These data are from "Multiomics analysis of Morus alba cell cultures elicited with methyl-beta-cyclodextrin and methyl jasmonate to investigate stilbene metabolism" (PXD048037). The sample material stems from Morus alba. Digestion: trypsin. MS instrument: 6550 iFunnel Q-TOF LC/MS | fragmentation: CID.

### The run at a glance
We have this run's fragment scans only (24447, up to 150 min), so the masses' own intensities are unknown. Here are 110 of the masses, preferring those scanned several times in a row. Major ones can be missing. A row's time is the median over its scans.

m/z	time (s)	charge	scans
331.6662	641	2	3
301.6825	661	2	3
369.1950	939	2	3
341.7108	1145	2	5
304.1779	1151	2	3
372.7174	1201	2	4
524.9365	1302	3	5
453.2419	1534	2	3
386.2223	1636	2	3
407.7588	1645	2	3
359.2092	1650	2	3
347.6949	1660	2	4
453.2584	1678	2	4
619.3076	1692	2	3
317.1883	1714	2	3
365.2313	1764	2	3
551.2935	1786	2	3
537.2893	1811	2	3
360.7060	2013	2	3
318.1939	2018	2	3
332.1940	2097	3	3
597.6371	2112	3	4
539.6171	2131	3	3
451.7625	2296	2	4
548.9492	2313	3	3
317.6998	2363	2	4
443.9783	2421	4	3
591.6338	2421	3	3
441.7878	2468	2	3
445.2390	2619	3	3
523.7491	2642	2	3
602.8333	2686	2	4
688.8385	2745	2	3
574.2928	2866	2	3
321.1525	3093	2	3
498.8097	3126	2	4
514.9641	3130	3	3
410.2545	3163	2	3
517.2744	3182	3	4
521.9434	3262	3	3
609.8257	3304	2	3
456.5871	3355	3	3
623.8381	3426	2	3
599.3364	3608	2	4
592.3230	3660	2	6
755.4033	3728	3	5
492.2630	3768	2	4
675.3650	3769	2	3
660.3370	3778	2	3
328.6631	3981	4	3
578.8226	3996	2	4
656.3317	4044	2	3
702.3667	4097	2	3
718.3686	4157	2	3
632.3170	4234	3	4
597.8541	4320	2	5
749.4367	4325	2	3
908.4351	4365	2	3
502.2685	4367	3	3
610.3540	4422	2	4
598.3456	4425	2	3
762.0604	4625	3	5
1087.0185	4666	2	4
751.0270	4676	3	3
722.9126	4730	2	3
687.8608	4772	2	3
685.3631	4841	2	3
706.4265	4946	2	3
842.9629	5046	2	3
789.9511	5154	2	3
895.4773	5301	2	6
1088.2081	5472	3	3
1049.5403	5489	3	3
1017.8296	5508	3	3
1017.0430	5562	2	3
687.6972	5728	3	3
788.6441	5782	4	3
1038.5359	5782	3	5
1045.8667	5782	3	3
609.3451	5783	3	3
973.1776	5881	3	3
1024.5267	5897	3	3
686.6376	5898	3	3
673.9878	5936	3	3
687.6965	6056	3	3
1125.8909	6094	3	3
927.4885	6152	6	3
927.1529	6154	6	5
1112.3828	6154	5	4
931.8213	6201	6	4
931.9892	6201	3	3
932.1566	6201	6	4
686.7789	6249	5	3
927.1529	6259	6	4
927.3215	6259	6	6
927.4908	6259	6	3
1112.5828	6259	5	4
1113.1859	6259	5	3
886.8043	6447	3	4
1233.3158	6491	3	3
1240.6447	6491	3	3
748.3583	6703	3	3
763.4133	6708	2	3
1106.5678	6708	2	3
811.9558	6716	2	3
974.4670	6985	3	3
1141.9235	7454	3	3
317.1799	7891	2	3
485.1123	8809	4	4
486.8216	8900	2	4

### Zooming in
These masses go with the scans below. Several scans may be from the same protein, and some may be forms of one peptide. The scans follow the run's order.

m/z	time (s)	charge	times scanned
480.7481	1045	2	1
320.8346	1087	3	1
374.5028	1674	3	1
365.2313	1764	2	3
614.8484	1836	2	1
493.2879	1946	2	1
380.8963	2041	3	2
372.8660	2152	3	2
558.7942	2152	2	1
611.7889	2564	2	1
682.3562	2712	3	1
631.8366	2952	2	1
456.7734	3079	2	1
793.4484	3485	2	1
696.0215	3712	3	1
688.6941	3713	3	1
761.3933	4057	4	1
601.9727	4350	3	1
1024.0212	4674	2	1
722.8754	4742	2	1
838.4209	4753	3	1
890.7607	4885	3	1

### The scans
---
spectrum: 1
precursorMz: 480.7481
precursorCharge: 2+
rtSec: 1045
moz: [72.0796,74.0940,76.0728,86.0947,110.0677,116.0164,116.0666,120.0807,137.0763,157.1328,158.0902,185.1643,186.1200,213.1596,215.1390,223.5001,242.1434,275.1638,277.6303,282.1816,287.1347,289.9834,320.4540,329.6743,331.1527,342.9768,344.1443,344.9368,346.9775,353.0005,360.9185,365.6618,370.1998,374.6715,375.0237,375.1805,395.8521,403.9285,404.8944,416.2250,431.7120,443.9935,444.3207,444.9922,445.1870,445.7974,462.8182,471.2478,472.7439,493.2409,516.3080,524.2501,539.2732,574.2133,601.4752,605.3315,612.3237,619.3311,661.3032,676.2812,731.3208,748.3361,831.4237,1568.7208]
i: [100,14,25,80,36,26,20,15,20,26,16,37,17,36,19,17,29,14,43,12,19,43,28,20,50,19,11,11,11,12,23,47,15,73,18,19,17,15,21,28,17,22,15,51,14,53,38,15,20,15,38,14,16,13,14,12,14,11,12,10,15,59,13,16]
Fragment assignments: 524.2501: y4, 661.3032: y5, 331.1527: y5^2, 748.3361: y6, 374.6715: y6^2, 213.1596: b2, 158.0902: y1-NH3, 282.1816: b3-H2O, 185.1643: a2, 72.0796: immonium V, 86.0947: immonium L/I, 120.0807: immonium F
Peptide call: VLSHSFDR
Certainty: fairly high

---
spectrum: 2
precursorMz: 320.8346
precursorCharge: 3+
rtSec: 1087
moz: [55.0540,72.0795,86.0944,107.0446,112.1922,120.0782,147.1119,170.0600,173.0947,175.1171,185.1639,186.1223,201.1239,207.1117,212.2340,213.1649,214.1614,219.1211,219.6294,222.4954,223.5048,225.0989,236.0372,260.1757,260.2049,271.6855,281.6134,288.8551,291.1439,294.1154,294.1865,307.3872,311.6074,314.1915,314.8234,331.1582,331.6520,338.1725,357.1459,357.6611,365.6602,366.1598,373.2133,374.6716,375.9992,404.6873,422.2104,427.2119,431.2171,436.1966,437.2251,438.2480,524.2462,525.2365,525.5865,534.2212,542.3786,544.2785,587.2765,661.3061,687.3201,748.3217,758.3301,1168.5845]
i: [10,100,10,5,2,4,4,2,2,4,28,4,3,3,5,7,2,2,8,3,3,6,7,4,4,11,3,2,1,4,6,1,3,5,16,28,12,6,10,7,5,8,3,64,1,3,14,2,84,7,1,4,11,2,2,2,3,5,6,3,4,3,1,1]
Same neutral mass as scan 1, in a different charge state. Shared peaks include scan 1's y4, y5, y5^2 and y6^2.
Fragment assignments: 175.1171: y1, 524.2462: y4, 661.3061: y5, 331.1582: y5^2, 374.6716: y6^2, 431.2171: y7^2, 365.6602: y6-H2O^2, 366.1598: y6-NH3^2, 422.2104: y7-H2O^2, 185.1639: a2, 201.1239: internal-LS, 225.0989: internal-SH, 72.0795: immonium V, 86.0944: immonium L/I, 120.0782: immonium F
Peptide call: VLSHSFDR
Certainty: fairly high

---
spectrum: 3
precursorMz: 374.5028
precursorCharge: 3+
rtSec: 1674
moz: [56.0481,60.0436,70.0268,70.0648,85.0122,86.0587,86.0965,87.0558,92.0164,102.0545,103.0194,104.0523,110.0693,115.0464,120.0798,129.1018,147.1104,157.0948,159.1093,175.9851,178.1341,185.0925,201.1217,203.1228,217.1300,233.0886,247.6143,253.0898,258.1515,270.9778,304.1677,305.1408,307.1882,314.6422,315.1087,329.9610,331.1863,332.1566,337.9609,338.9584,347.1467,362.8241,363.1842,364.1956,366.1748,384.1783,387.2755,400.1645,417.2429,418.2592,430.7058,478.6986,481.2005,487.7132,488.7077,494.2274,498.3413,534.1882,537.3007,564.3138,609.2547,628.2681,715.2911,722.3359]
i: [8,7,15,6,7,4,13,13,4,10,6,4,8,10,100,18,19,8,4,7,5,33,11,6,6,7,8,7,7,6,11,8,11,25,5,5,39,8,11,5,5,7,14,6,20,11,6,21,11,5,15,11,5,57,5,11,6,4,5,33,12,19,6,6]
Fragment assignments: 147.1104: y1, 363.1842: y3, 494.2274: y4, 247.6143: y4^2, 609.2547: y5, 722.3359: y6, 487.7132: y8^2, 400.1645: b3, 628.2681: b5, 314.6422: b5^2, 129.1018: y1-H2O, 366.1748: internal-DHI, 481.2005: internal-DHID, 60.0436: immonium S, 86.0965: immonium L/I, 102.0545: immonium E, 104.0523: immonium M, 110.0693: immonium H, 120.0798: immonium F
Peptide call: FDHIDMSEK
Certainty: high

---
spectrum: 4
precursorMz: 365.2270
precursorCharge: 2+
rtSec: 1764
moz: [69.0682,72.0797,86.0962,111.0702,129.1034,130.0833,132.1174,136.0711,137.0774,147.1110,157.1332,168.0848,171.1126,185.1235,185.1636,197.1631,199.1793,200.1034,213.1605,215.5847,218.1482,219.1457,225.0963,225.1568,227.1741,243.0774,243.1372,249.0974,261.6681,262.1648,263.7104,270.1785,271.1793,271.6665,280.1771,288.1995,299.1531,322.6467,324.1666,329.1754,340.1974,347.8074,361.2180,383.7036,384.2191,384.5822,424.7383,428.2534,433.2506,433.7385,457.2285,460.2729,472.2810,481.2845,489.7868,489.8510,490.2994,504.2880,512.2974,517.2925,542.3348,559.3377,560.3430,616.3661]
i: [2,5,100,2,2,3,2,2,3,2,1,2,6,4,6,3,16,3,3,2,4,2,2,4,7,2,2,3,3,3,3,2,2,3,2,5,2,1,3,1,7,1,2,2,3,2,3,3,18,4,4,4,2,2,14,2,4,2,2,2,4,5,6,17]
Fragment assignments: 147.1110: y1, 218.1482: y2, 460.2729: y4, 559.3377: y5, 280.1771: y5^2, 616.3661: y6, 171.1126: b2, 270.1785: b3, 512.2974: b5, 130.0833: y1-NH3, 329.1754: y3-H2O, 271.6665: y5-NH3^2, 72.0797: immonium V, 86.0962: immonium L/I
Peptide call: IGVLEAK
Certainty: low

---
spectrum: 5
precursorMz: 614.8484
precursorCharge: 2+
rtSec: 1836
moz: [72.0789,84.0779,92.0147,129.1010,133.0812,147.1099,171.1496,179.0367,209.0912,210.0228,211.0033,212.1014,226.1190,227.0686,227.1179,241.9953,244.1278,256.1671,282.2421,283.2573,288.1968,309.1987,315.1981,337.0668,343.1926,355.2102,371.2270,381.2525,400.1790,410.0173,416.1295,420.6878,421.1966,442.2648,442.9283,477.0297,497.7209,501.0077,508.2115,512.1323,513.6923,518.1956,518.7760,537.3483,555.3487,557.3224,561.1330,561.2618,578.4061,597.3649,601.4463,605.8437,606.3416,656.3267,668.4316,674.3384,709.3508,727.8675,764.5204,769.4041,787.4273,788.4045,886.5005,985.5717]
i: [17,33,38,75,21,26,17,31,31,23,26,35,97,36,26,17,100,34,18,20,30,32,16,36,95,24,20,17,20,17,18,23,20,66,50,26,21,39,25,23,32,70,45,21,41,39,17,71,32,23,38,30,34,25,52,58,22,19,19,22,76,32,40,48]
Fragment assignments: 147.1099: y1, 561.2618: y6, 674.3384: y7, 787.4273: y8, 886.5005: y9, 985.5717: y10, 244.1278: b2, 343.1926: b3, 442.2648: b4, 555.3487: b5, 668.4316: b6, 129.1010: y1-H2O, 656.3267: y7-H2O, 226.1190: b2-H2O, 315.1981: a3, 605.8437: precursor-H2O^2, 606.3416: precursor-NH3^2, 72.0789: immonium V
Peptide call: DKVVILGDGNAK
Certainty: high

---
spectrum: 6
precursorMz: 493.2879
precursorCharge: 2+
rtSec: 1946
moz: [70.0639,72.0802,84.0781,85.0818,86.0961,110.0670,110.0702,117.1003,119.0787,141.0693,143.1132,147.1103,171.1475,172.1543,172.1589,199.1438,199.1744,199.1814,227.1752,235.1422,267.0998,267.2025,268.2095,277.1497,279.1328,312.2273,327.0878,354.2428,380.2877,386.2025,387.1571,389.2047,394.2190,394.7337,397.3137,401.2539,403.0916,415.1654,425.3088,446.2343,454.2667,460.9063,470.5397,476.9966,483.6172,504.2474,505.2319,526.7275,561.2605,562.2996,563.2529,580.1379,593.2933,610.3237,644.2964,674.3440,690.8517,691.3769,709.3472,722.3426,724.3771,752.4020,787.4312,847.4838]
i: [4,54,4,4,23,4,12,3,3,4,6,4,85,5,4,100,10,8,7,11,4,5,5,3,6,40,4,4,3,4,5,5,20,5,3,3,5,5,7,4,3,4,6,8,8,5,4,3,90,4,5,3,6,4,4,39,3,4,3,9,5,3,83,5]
Compared with scan 5, the neutral mass is about 243.12 Da lighter. Recurring here: that scan's y1, y6, y7 and y8. Moved by the same mass: scan 5's b4 to 199.1438 (b2 here), b5 to 312.2273 (b3 here), b6 to 425.3088 (b4 here).
Fragment assignments: 147.1103: y1, 504.2474: y5, 561.2605: y6, 674.3440: y7, 787.4312: y8, 394.2190: y8^2, 199.1438: b2, 312.2273: b3, 425.3088: b4, 171.1475: a2, 397.3137: a4, 199.1814: internal-IL-CO, 227.1752: internal-IL, 72.0802: immonium V, 86.0961: immonium L/I
Peptide call: VVILGDGNAK
Certainty: high

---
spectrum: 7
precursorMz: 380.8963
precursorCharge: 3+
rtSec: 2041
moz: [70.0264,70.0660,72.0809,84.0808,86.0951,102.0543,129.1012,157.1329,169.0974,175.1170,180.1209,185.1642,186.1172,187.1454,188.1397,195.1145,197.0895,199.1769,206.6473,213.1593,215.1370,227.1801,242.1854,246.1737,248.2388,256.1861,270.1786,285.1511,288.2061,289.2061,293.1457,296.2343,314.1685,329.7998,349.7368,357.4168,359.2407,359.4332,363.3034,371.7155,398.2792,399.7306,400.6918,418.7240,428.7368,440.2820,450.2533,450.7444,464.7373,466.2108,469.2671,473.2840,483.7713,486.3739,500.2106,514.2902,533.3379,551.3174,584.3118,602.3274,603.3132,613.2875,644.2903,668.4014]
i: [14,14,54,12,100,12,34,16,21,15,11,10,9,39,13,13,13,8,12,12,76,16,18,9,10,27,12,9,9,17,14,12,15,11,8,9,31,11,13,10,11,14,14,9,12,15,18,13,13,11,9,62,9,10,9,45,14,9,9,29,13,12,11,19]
Fragment assignments: 175.1170: y1, 288.2061: y2, 359.2407: y3, 180.1209: y3^2, 473.2840: y4, 602.3274: y5, 399.7306: y7^2, 450.2533: y8^2, 514.2902: y9^2, 242.1854: b2, 440.2820: b4, 270.1786: b5^2, 668.4014: b6, 584.3118: y5-H2O, 418.7240: b8-NH3^2, 70.0660: immonium P, 72.0809: immonium V, 84.0808: immonium K-NH3, 86.0951: immonium L/I, 102.0543: immonium E
Peptide call: LKTPVENALR
Certainty: high

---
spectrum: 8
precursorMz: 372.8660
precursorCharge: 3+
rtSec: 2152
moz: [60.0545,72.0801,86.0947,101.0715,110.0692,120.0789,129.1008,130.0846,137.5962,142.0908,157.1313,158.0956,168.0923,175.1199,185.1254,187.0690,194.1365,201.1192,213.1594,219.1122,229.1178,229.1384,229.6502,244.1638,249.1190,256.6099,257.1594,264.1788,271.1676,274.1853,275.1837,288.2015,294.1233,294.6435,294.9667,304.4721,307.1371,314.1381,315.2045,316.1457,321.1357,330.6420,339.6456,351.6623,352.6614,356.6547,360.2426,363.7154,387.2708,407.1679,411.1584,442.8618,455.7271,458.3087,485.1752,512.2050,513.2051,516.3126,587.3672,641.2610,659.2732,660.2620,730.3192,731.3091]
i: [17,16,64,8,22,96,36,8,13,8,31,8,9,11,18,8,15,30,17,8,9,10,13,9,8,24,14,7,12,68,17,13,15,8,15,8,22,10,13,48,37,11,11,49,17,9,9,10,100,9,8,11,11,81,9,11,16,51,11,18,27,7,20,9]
Fragment assignments: 175.1199: y1, 274.1853: y2, 137.5962: y2^2, 387.2708: y3, 194.1365: y3^2, 458.3087: y4, 411.1584: b4, 512.2050: b5, 256.6099: b5^2, 659.2732: b6, 730.3192: b7, 257.1594: y2-NH3, 641.2610: b6-H2O, 321.1357: b6-H2O^2, 356.6547: b7-H2O^2, 157.1313: internal-AL-CO, 185.1254: internal-AL, 213.1594: internal-LV, 219.1122: internal-FA, 72.0801: immonium V, 86.0947: immonium L/I, 110.0692: immonium H, 120.0789: immonium F
Peptide call: SGHETFALVR
Certainty: high

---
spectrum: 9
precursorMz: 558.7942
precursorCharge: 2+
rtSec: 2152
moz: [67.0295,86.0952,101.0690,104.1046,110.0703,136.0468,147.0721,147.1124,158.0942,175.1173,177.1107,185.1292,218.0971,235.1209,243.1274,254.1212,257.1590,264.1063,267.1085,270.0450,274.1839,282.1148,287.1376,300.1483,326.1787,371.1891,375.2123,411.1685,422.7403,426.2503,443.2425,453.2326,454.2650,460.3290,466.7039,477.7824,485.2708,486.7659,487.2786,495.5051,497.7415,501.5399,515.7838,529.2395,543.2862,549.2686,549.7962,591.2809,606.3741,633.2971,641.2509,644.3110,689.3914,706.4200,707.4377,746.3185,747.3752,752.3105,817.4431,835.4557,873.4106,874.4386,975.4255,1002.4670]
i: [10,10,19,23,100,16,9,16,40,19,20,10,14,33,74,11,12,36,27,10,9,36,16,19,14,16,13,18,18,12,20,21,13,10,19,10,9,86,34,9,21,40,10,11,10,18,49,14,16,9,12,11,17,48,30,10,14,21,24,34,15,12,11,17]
Same neutral mass as scan 8, at another charge and at about the same time. The peaks in common include scan 8's b4, y1 and y2.
Fragment assignments: 175.1173: y1, 274.1839: y2, 706.4200: y6, 835.4557: y7, 486.7659: y8^2, 282.1148: b3, 411.1685: b4, 158.0942: y1-NH3, 257.1590: y2-NH3, 689.3914: y6-NH3, 817.4431: y7-H2O, 264.1063: b3-H2O, 641.2509: b6-H2O, 254.1212: a3, 549.7962: precursor-H2O^2, 86.0952: immonium L/I, 110.0703: immonium H
Peptide call: SGHETFALVR
Certainty: high

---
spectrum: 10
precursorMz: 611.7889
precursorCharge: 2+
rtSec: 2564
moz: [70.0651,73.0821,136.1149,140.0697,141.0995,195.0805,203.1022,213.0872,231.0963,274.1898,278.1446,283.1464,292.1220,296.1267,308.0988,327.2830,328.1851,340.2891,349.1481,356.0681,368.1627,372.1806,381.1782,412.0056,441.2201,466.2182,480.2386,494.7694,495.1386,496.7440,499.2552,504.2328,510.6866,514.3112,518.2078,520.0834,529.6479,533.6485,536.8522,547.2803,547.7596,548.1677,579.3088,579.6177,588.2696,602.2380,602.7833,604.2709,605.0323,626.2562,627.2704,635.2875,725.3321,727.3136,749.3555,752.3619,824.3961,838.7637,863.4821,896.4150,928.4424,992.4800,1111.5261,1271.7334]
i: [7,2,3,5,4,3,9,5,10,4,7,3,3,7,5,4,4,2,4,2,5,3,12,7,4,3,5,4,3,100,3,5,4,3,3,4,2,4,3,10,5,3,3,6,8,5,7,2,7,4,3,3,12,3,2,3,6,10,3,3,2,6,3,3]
Fragment assignments: 626.2562: y5, 725.3321: y6, 824.3961: y7, 992.4800: y9, 496.7440: y9^2, 231.0963: b2, 213.0872: b2-H2O, 381.1782: b4-H2O, 480.2386: b5-H2O, 579.3088: b6-H2O, 203.1022: a2, 602.7833: precursor-H2O^2, 70.0651: immonium P
Peptide call: ETPAVVC[Carbamidomethyl]FGDK
Certainty: fairly high

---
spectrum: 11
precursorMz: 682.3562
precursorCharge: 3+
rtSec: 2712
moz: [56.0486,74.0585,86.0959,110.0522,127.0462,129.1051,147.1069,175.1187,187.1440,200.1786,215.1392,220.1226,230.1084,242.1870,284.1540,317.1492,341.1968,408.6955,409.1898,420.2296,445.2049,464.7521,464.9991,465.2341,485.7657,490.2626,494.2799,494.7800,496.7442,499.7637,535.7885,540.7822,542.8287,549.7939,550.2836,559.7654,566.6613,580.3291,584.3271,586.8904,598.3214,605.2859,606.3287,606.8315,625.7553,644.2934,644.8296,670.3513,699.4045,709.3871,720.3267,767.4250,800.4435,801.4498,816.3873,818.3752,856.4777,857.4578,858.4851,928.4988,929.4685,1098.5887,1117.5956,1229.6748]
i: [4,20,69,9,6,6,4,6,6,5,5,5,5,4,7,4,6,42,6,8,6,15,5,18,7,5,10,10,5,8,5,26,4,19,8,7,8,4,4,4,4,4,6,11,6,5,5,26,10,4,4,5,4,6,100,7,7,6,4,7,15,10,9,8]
Fragment assignments: 175.1187: y1, 490.2626: y4, 605.2859: y5, 816.3873: y7, 408.6955: y7^2, 929.4685: y8, 465.2341: y8^2, 699.4045: b6, 800.4435: b7, 857.4578: b8, 928.4988: b9, 464.7521: b9^2, 1229.6748: b12, 341.1968: b6-H2O^2, 420.2296: b8-H2O^2, 499.7637: b10-NH3^2, 1098.5887: b11-H2O, 549.7939: b11-H2O^2, 550.2836: b11-NH3^2, 606.3287: b12-H2O^2, 606.8315: b12-NH3^2, 187.1440: internal-IT-CO, 215.1392: internal-IT, 74.0585: immonium T, 86.0959: immonium L/I
Peptide call: KQDITITGASTLPNDEVSR
Certainty: high

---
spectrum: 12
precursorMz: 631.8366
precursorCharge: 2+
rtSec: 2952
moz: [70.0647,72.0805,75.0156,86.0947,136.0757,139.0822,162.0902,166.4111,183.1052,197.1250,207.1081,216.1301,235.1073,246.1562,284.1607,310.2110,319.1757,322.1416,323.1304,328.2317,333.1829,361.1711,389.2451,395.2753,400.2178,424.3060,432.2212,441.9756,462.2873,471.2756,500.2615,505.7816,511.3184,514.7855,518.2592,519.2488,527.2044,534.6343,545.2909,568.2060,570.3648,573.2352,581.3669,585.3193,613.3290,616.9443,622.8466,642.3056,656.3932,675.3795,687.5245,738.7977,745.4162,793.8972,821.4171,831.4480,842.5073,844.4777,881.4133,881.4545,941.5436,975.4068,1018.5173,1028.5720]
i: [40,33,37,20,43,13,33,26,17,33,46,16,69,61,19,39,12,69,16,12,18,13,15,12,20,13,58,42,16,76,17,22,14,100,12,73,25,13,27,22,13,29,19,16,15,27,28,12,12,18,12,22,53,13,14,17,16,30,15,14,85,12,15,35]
Fragment assignments: 246.1562: y2, 432.2212: y4, 519.2488: y5, 745.4162: y7, 844.4777: y8, 941.5436: y9, 471.2756: y9^2, 1028.5720: y10, 514.7855: y10^2, 235.1073: b2, 322.1416: b3, 518.2592: b5, 831.4480: b8, 505.7816: y10-H2O^2, 613.3290: b6-H2O, 622.8466: precursor-H2O^2, 284.1607: internal-SPV, 310.2110: internal-PVL, 581.3669: internal-PVLLSA, 70.0647: immonium P, 72.0805: immonium V, 86.0947: immonium L/I, 136.0757: immonium Y
Peptide call: YASPVLLSADAR
Certainty: fairly high

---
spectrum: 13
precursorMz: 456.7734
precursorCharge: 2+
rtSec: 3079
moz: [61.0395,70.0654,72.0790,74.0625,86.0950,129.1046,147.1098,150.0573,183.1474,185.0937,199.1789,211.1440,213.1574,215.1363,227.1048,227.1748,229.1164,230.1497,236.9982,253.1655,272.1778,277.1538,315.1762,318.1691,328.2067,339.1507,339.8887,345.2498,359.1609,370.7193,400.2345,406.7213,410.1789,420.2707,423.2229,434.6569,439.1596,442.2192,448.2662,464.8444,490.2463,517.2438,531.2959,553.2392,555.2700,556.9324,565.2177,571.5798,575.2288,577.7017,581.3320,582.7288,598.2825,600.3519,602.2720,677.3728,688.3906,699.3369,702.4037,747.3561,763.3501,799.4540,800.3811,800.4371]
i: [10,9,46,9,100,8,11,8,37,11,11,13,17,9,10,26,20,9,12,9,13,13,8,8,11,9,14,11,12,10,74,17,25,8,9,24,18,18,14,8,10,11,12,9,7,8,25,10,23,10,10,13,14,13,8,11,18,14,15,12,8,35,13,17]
Fragment assignments: 345.2498: y3, 702.4037: y6, 799.4540: y7, 400.2345: y7^2, 211.1440: b2, 183.1474: a2, 70.0654: immonium P, 72.0790: immonium V, 86.0950: immonium L/I
Peptide call: LPDIEVVK
Certainty: medium

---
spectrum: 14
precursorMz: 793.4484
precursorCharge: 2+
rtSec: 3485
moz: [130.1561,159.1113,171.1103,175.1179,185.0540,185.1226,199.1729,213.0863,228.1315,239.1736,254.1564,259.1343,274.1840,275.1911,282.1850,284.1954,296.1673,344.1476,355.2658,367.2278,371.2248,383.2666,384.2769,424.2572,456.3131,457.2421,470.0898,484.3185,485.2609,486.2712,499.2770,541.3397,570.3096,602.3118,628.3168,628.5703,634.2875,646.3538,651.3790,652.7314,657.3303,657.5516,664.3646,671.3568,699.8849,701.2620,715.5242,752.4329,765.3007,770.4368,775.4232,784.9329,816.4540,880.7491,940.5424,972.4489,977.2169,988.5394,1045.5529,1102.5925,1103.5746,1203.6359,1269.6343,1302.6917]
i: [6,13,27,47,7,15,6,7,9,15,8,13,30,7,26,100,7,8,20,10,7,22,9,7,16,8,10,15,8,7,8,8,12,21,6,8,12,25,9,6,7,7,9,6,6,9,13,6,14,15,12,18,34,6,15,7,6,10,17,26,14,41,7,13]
Fragment assignments: 175.1179: y1, 274.1840: y2, 646.3538: y6, 816.4540: y8, 988.5394: y10, 1045.5529: y11, 1102.5925: y12, 1203.6359: y13, 602.3118: y13^2, 1302.6917: y14, 171.1103: b2, 284.1954: b3, 383.2666: b4, 484.3185: b5, 541.3397: b6, 770.4368: b9, 940.5424: b11, 486.2712: y10-NH3^2, 699.8849: y15-NH3^2, 651.3790: b8-H2O, 752.4329: b9-H2O, 355.2658: a4, 456.3131: a5, 784.9329: precursor-NH3^2, 228.1315: internal-GIG, 371.2248: internal-LVTG
Peptide call: VALVTGGATGIGESVVR
Certainty: high

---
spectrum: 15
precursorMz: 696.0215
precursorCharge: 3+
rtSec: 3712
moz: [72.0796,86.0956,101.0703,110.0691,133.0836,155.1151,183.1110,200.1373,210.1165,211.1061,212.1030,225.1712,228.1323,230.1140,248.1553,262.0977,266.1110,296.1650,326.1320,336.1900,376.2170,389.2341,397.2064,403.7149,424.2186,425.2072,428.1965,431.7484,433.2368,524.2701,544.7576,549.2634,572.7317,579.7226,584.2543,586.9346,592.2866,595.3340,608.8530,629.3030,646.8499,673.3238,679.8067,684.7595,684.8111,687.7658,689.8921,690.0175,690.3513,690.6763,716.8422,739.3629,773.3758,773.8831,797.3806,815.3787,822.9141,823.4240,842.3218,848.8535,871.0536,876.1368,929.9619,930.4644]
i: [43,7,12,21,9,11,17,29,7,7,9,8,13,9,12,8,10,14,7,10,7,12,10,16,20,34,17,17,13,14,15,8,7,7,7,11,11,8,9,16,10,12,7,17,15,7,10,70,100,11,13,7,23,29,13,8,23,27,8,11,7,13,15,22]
Fragment assignments: none
Peptide call: none found

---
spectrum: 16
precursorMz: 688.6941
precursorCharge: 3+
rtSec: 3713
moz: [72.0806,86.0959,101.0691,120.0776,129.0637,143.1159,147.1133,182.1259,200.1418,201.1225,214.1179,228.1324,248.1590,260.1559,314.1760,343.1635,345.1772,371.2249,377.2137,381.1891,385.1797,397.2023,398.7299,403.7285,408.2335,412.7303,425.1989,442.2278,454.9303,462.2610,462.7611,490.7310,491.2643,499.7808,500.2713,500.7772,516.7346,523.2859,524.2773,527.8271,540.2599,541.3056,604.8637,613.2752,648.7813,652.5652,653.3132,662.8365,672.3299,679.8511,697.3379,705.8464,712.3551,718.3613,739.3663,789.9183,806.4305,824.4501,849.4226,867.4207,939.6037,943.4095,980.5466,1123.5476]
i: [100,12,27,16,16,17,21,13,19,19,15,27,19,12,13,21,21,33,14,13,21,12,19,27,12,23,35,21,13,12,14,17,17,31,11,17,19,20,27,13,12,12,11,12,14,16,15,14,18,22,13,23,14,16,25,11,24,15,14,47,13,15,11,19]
Fragment assignments: 147.1133: y1, 248.1590: y2, 739.3663: y6, 867.4207: y7, 1123.5476: y10, 705.8464: y13^2, 228.1324: b2, 343.1635: b3, 442.2278: b4, 541.3056: b5, 849.4226: y7-H2O, 653.3132: y12-H2O^2, 697.3379: y13-NH3^2, 425.1989: b4-NH3, 523.2859: b5-H2O, 524.2773: b5-NH3, 824.4501: b8-H2O, 980.5466: b10-H2O, 101.0691: a1, 200.1418: a2, 201.1225: internal-IS, 345.1772: internal-STVG, 72.0806: immonium V, 86.0959: immonium L/I
Peptide call: QVDVVISTVGAQQFTDQTK
Certainty: high

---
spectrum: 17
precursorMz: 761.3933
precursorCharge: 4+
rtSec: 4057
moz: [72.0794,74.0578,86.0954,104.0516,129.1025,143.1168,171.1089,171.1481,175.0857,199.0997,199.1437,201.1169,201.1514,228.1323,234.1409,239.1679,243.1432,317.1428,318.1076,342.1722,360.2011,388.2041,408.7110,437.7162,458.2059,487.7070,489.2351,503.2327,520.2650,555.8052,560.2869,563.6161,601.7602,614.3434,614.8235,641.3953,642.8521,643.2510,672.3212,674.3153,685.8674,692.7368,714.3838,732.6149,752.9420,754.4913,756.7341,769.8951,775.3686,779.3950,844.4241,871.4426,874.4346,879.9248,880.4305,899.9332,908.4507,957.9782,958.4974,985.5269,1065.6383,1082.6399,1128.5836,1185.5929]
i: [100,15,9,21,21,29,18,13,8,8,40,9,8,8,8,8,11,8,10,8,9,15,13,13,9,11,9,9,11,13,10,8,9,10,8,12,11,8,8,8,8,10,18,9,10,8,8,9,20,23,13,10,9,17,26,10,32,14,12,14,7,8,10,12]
Fragment assignments: 360.2011: y3, 489.2351: y4, 560.2869: y5, 674.3153: y6, 775.3686: y7, 874.4346: y8, 437.7162: y8^2, 685.8674: y13^2, 714.3838: y14^2, 844.4241: y16^2, 908.4507: y18^2, 957.9782: y19^2, 199.1437: b2, 1128.5836: b12, 769.8951: y15-H2O^2, 871.4426: y17-NH3^2, 899.9332: y18-NH3^2, 171.1481: a2, 228.1323: internal-AVG, 243.1432: internal-GGK, 317.1428: internal-TTN, 72.0794: immonium V, 86.0954: immonium L/I, 104.0516: immonium M
Peptide call: VVGIDLGTTNSAVGAMEGGKPTIVTNAEGQR
Certainty: fairly high

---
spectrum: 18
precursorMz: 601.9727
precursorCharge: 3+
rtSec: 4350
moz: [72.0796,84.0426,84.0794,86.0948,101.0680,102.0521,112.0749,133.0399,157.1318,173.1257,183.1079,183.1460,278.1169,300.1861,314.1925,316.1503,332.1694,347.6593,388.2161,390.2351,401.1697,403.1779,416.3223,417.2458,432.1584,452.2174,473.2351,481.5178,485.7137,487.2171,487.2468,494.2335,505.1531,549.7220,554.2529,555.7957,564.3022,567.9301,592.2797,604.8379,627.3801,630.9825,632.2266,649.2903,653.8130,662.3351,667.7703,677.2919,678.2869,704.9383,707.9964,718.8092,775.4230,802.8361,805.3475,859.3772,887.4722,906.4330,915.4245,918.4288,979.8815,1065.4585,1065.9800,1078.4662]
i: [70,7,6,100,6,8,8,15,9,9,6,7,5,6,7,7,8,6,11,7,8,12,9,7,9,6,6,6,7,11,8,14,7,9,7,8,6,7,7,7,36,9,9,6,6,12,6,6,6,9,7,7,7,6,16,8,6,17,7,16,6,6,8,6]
Fragment assignments: 417.2458: y3, 627.3801: y5, 314.1925: y5^2, 677.2919: b5, 805.3475: b6, 403.1779: b6^2, 918.4288: b7, 1078.4662: b8, 555.7957: y9-NH3^2, 649.2903: a5, 72.0796: immonium V, 86.0948: immonium L/I
Peptide call: RDEFEQIC[Carbamidomethyl]VPILER
Certainty: fairly high

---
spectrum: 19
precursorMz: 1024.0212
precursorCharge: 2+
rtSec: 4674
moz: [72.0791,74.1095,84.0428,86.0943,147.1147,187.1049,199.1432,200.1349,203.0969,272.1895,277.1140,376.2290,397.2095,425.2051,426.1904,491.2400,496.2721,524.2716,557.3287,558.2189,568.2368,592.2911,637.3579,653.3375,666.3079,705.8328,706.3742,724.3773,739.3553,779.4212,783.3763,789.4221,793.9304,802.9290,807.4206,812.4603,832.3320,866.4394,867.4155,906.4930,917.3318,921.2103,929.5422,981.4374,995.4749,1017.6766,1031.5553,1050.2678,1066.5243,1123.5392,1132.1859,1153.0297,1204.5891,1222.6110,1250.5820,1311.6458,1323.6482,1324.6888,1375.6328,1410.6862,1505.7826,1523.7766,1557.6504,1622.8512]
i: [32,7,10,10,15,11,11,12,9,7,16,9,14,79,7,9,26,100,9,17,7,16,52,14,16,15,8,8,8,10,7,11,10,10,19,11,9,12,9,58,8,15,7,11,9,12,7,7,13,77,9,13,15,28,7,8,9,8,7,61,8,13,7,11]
Relative to scan 16, the neutral mass is about 17.03 Da lighter. Shared peaks include scan 16's y1, y6, y7, y10 and y13^2. Shifted by that mass: scan 16's b4 to 425.2051, b5 to 524.2716.
Fragment assignments: 147.1147: y1, 491.2400: y4, 592.2911: y5, 739.3553: y6, 867.4155: y7, 995.4749: y8, 1066.5243: y9, 1123.5392: y10, 1222.6110: y11, 1323.6482: y12, 1410.6862: y13, 705.8328: y13^2, 1523.7766: y14, 1622.8512: y15, 425.2051: b4, 524.2716: b5, 637.3579: b6, 724.3773: b7, 1204.5891: y11-H2O, 653.3375: y12-H2O^2, 1505.7826: y14-H2O, 802.9290: y15-H2O^2, 706.3742: b7-H2O, 807.4206: b8-H2O, 906.4930: b9-H2O, 84.0428: a1, 397.2095: a4, 199.1432: internal-VV, 72.0791: immonium V, 86.0943: immonium L/I
Peptide call: [Gln->pyro-Glu]-QVDVVISTVGAQQFTDQTK
Certainty: high

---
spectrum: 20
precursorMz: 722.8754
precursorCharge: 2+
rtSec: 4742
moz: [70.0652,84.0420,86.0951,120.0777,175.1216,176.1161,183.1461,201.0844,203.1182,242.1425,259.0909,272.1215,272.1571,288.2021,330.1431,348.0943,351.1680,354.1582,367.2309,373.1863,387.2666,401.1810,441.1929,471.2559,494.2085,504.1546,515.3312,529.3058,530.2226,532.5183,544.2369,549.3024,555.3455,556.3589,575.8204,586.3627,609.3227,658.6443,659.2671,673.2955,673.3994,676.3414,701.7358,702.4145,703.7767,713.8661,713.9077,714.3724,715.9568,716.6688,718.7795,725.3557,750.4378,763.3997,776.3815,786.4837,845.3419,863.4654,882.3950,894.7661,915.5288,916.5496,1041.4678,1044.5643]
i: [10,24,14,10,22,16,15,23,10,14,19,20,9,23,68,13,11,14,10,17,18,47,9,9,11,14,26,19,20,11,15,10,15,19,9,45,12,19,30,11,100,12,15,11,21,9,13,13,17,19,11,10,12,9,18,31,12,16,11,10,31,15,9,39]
Fragment assignments: 175.1216: y1, 288.2021: y2, 387.2666: y3, 515.3312: y4, 586.3627: y5, 673.3994: y6, 786.4837: y7, 915.5288: y8, 1044.5643: y9, 330.1431: b3, 401.1810: b4, 530.2226: b5, 659.2671: b6, 549.3024: y10-H2O^2, 1041.4678: b10-NH3, 373.1863: a4, 713.8661: precursor-H2O^2, 714.3724: precursor-NH3^2, 201.0844: internal-AE, 259.0909: internal-EE, 272.1215: internal-AAE, 86.0951: immonium L/I
Peptide call: [Gln->pyro-Glu]-QFAAEEISAQVLR
Certainty: high

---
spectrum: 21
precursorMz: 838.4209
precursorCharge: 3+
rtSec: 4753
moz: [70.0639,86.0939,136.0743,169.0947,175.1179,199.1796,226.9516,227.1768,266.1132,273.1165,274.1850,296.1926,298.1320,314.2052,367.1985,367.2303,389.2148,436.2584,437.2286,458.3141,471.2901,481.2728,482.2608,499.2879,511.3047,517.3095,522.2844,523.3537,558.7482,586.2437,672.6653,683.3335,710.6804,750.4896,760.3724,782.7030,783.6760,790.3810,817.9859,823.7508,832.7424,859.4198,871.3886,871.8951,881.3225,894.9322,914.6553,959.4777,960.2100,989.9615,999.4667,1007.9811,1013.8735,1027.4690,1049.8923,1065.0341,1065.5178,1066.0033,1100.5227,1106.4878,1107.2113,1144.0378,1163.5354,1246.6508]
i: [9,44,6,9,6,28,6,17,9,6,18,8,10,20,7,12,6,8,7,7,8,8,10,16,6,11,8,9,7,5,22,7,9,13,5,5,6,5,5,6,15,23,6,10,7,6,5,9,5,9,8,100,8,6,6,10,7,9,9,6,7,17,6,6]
Fragment assignments: 175.1179: y1, 274.1850: y2, 389.2148: y3, 517.3095: y4, 859.4198: y14^2, 894.9322: y15^2, 1007.9811: y17^2, 1100.5227: y19^2, 1144.0378: y20^2, 227.1768: b2, 314.2052: b3, 499.2879: b5, 999.4667: y17-NH3^2, 296.1926: b3-H2O, 367.2303: b4-H2O, 481.2728: b5-H2O, 482.2608: b5-NH3, 199.1796: a2, 471.2901: a5, 832.7424: precursor-NH3^3, 70.0639: immonium P
Peptide call: ILSANPEAPLNIEC[Carbamidomethyl]LMDDKDVR
Certainty: fairly high

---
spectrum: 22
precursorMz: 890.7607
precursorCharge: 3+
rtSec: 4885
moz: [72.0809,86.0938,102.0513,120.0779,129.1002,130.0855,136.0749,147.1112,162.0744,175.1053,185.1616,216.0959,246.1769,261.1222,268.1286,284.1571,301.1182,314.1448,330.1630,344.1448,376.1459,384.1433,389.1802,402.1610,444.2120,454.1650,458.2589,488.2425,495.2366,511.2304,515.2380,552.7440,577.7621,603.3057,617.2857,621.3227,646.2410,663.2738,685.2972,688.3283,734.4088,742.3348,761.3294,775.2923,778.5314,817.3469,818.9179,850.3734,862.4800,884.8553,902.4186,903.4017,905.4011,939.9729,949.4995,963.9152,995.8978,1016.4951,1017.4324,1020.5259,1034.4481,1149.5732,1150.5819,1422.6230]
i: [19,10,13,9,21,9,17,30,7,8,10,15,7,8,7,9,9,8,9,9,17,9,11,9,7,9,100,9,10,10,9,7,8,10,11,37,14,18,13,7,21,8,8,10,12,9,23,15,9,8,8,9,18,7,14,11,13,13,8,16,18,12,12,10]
Fragment assignments: 147.1112: y1, 246.1769: y2, 458.2589: y4, 621.3227: y5, 734.4088: y6, 818.9179: y15^2, 301.1182: b3, 402.1610: b4, 663.2738: b6, 905.4011: b8, 1034.4481: b9, 1422.6230: b13, 130.0855: y1-NH3, 603.3057: y5-H2O, 646.2410: b6-NH3, 775.2923: b7-NH3, 1017.4324: b9-NH3, 1016.4951: b19-H2O^2, 216.0959: internal-TN, 261.1222: internal-YP, 389.1802: internal-PSFG, 72.0809: immonium V, 86.0938: immonium L/I, 120.0779: immonium F, 136.0749: immonium Y
Peptide call: GDQTNFEIEPSFGVEASKLYPDVK
Certainty: fairly high

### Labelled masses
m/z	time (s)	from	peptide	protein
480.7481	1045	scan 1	VLSHSFDR	Heat shock 70 kDa protein 15 (W9R6E1)
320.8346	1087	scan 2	VLSHSFDR	Heat shock 70 kDa protein 15 (W9R6E1)
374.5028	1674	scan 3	FDHIDMSEK	Heat shock 70 kDa protein 15 (W9R6E1)
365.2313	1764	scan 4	IGVLEAK (uncertain)	-
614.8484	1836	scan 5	DKVVILGDGNAK	NmrA-like domain-containing protein (W9QRT5)
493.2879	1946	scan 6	VVILGDGNAK	NmrA-like domain-containing protein (W9QRT5)
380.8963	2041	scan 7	LKTPVENALR	Stromal 70 kDa heat shock-related protein (W9R0D5)
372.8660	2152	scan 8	SGHETFALVR	NmrA-like domain-containing protein (W9QRT5)
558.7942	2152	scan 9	SGHETFALVR	NmrA-like domain-containing protein (W9QRT5)
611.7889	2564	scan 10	ETPAVVC[Carbamidomethyl]FGDK	Heat shock 70 kDa protein 15 (W9R6E1)
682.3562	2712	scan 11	KQDITITGASTLPNDEVSR	Stromal 70 kDa heat shock-related protein (W9R0D5)
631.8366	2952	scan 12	YASPVLLSADAR	Heat shock 70 kDa protein 15 (W9R6E1)
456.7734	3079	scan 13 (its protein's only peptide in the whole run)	LPDIEVVK (uncertain)	Basic leucine zipper and W2 domain-containing protein 2 (W9S725), if the peptide is right (rests on one peptide)
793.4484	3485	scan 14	VALVTGGATGIGESVVR	Xanthoxin dehydrogenase (W9RU72)
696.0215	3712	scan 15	no label	-
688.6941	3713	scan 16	QVDVVISTVGAQQFTDQTK	NmrA-like domain-containing protein (W9QRT5)
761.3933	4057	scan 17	VVGIDLGTTNSAVGAMEGGKPTIVTNAEGQR	Stromal 70 kDa heat shock-related protein (W9R0D5)
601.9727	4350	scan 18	RDEFEQIC[Carbamidomethyl]VPILER	Heat shock 70 kDa protein 15 (W9R6E1)
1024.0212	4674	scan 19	[Gln->pyro-Glu]-QVDVVISTVGAQQFTDQTK	NmrA-like domain-containing protein (W9QRT5)
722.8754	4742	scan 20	[Gln->pyro-Glu]-QFAAEEISAQVLR	Stromal 70 kDa heat shock-related protein (W9R0D5)
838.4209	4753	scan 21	ILSANPEAPLNIEC[Carbamidomethyl]LMDDKDVR	Heat shock 70 kDa protein 15 (W9R6E1)
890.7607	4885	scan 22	GDQTNFEIEPSFGVEASKLYPDVK	NmrA-like domain-containing protein (W9QRT5)

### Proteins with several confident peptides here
- Scans 1, 2, 3, 10, 12, 18 and 21: 6 peptides of Heat shock 70 kDa protein 15 (L484_026175, W9R6E1, Morus notabilis). These scans cover residues 34-44, 220-227, 274-295, 300-313, 726-734 and 761-772 of its 860 residues.
- Scans 5, 6, 8, 9, 16, 19 and 22: 5 peptides of NmrA-like domain-containing protein (L484_018564, W9QRT5, Morus notabilis). These scans cover residues 129-138, 178-196, 276-287 and 375-398 of its 410 residues.
- Scans 7, 11, 17 and 20: 4 peptides of Stromal 70 kDa heat shock-related protein (L484_002330, W9R0D5, Morus notabilis). These scans cover residues 69-99, 174-186, 376-385 and 556-574 of its 707 residues.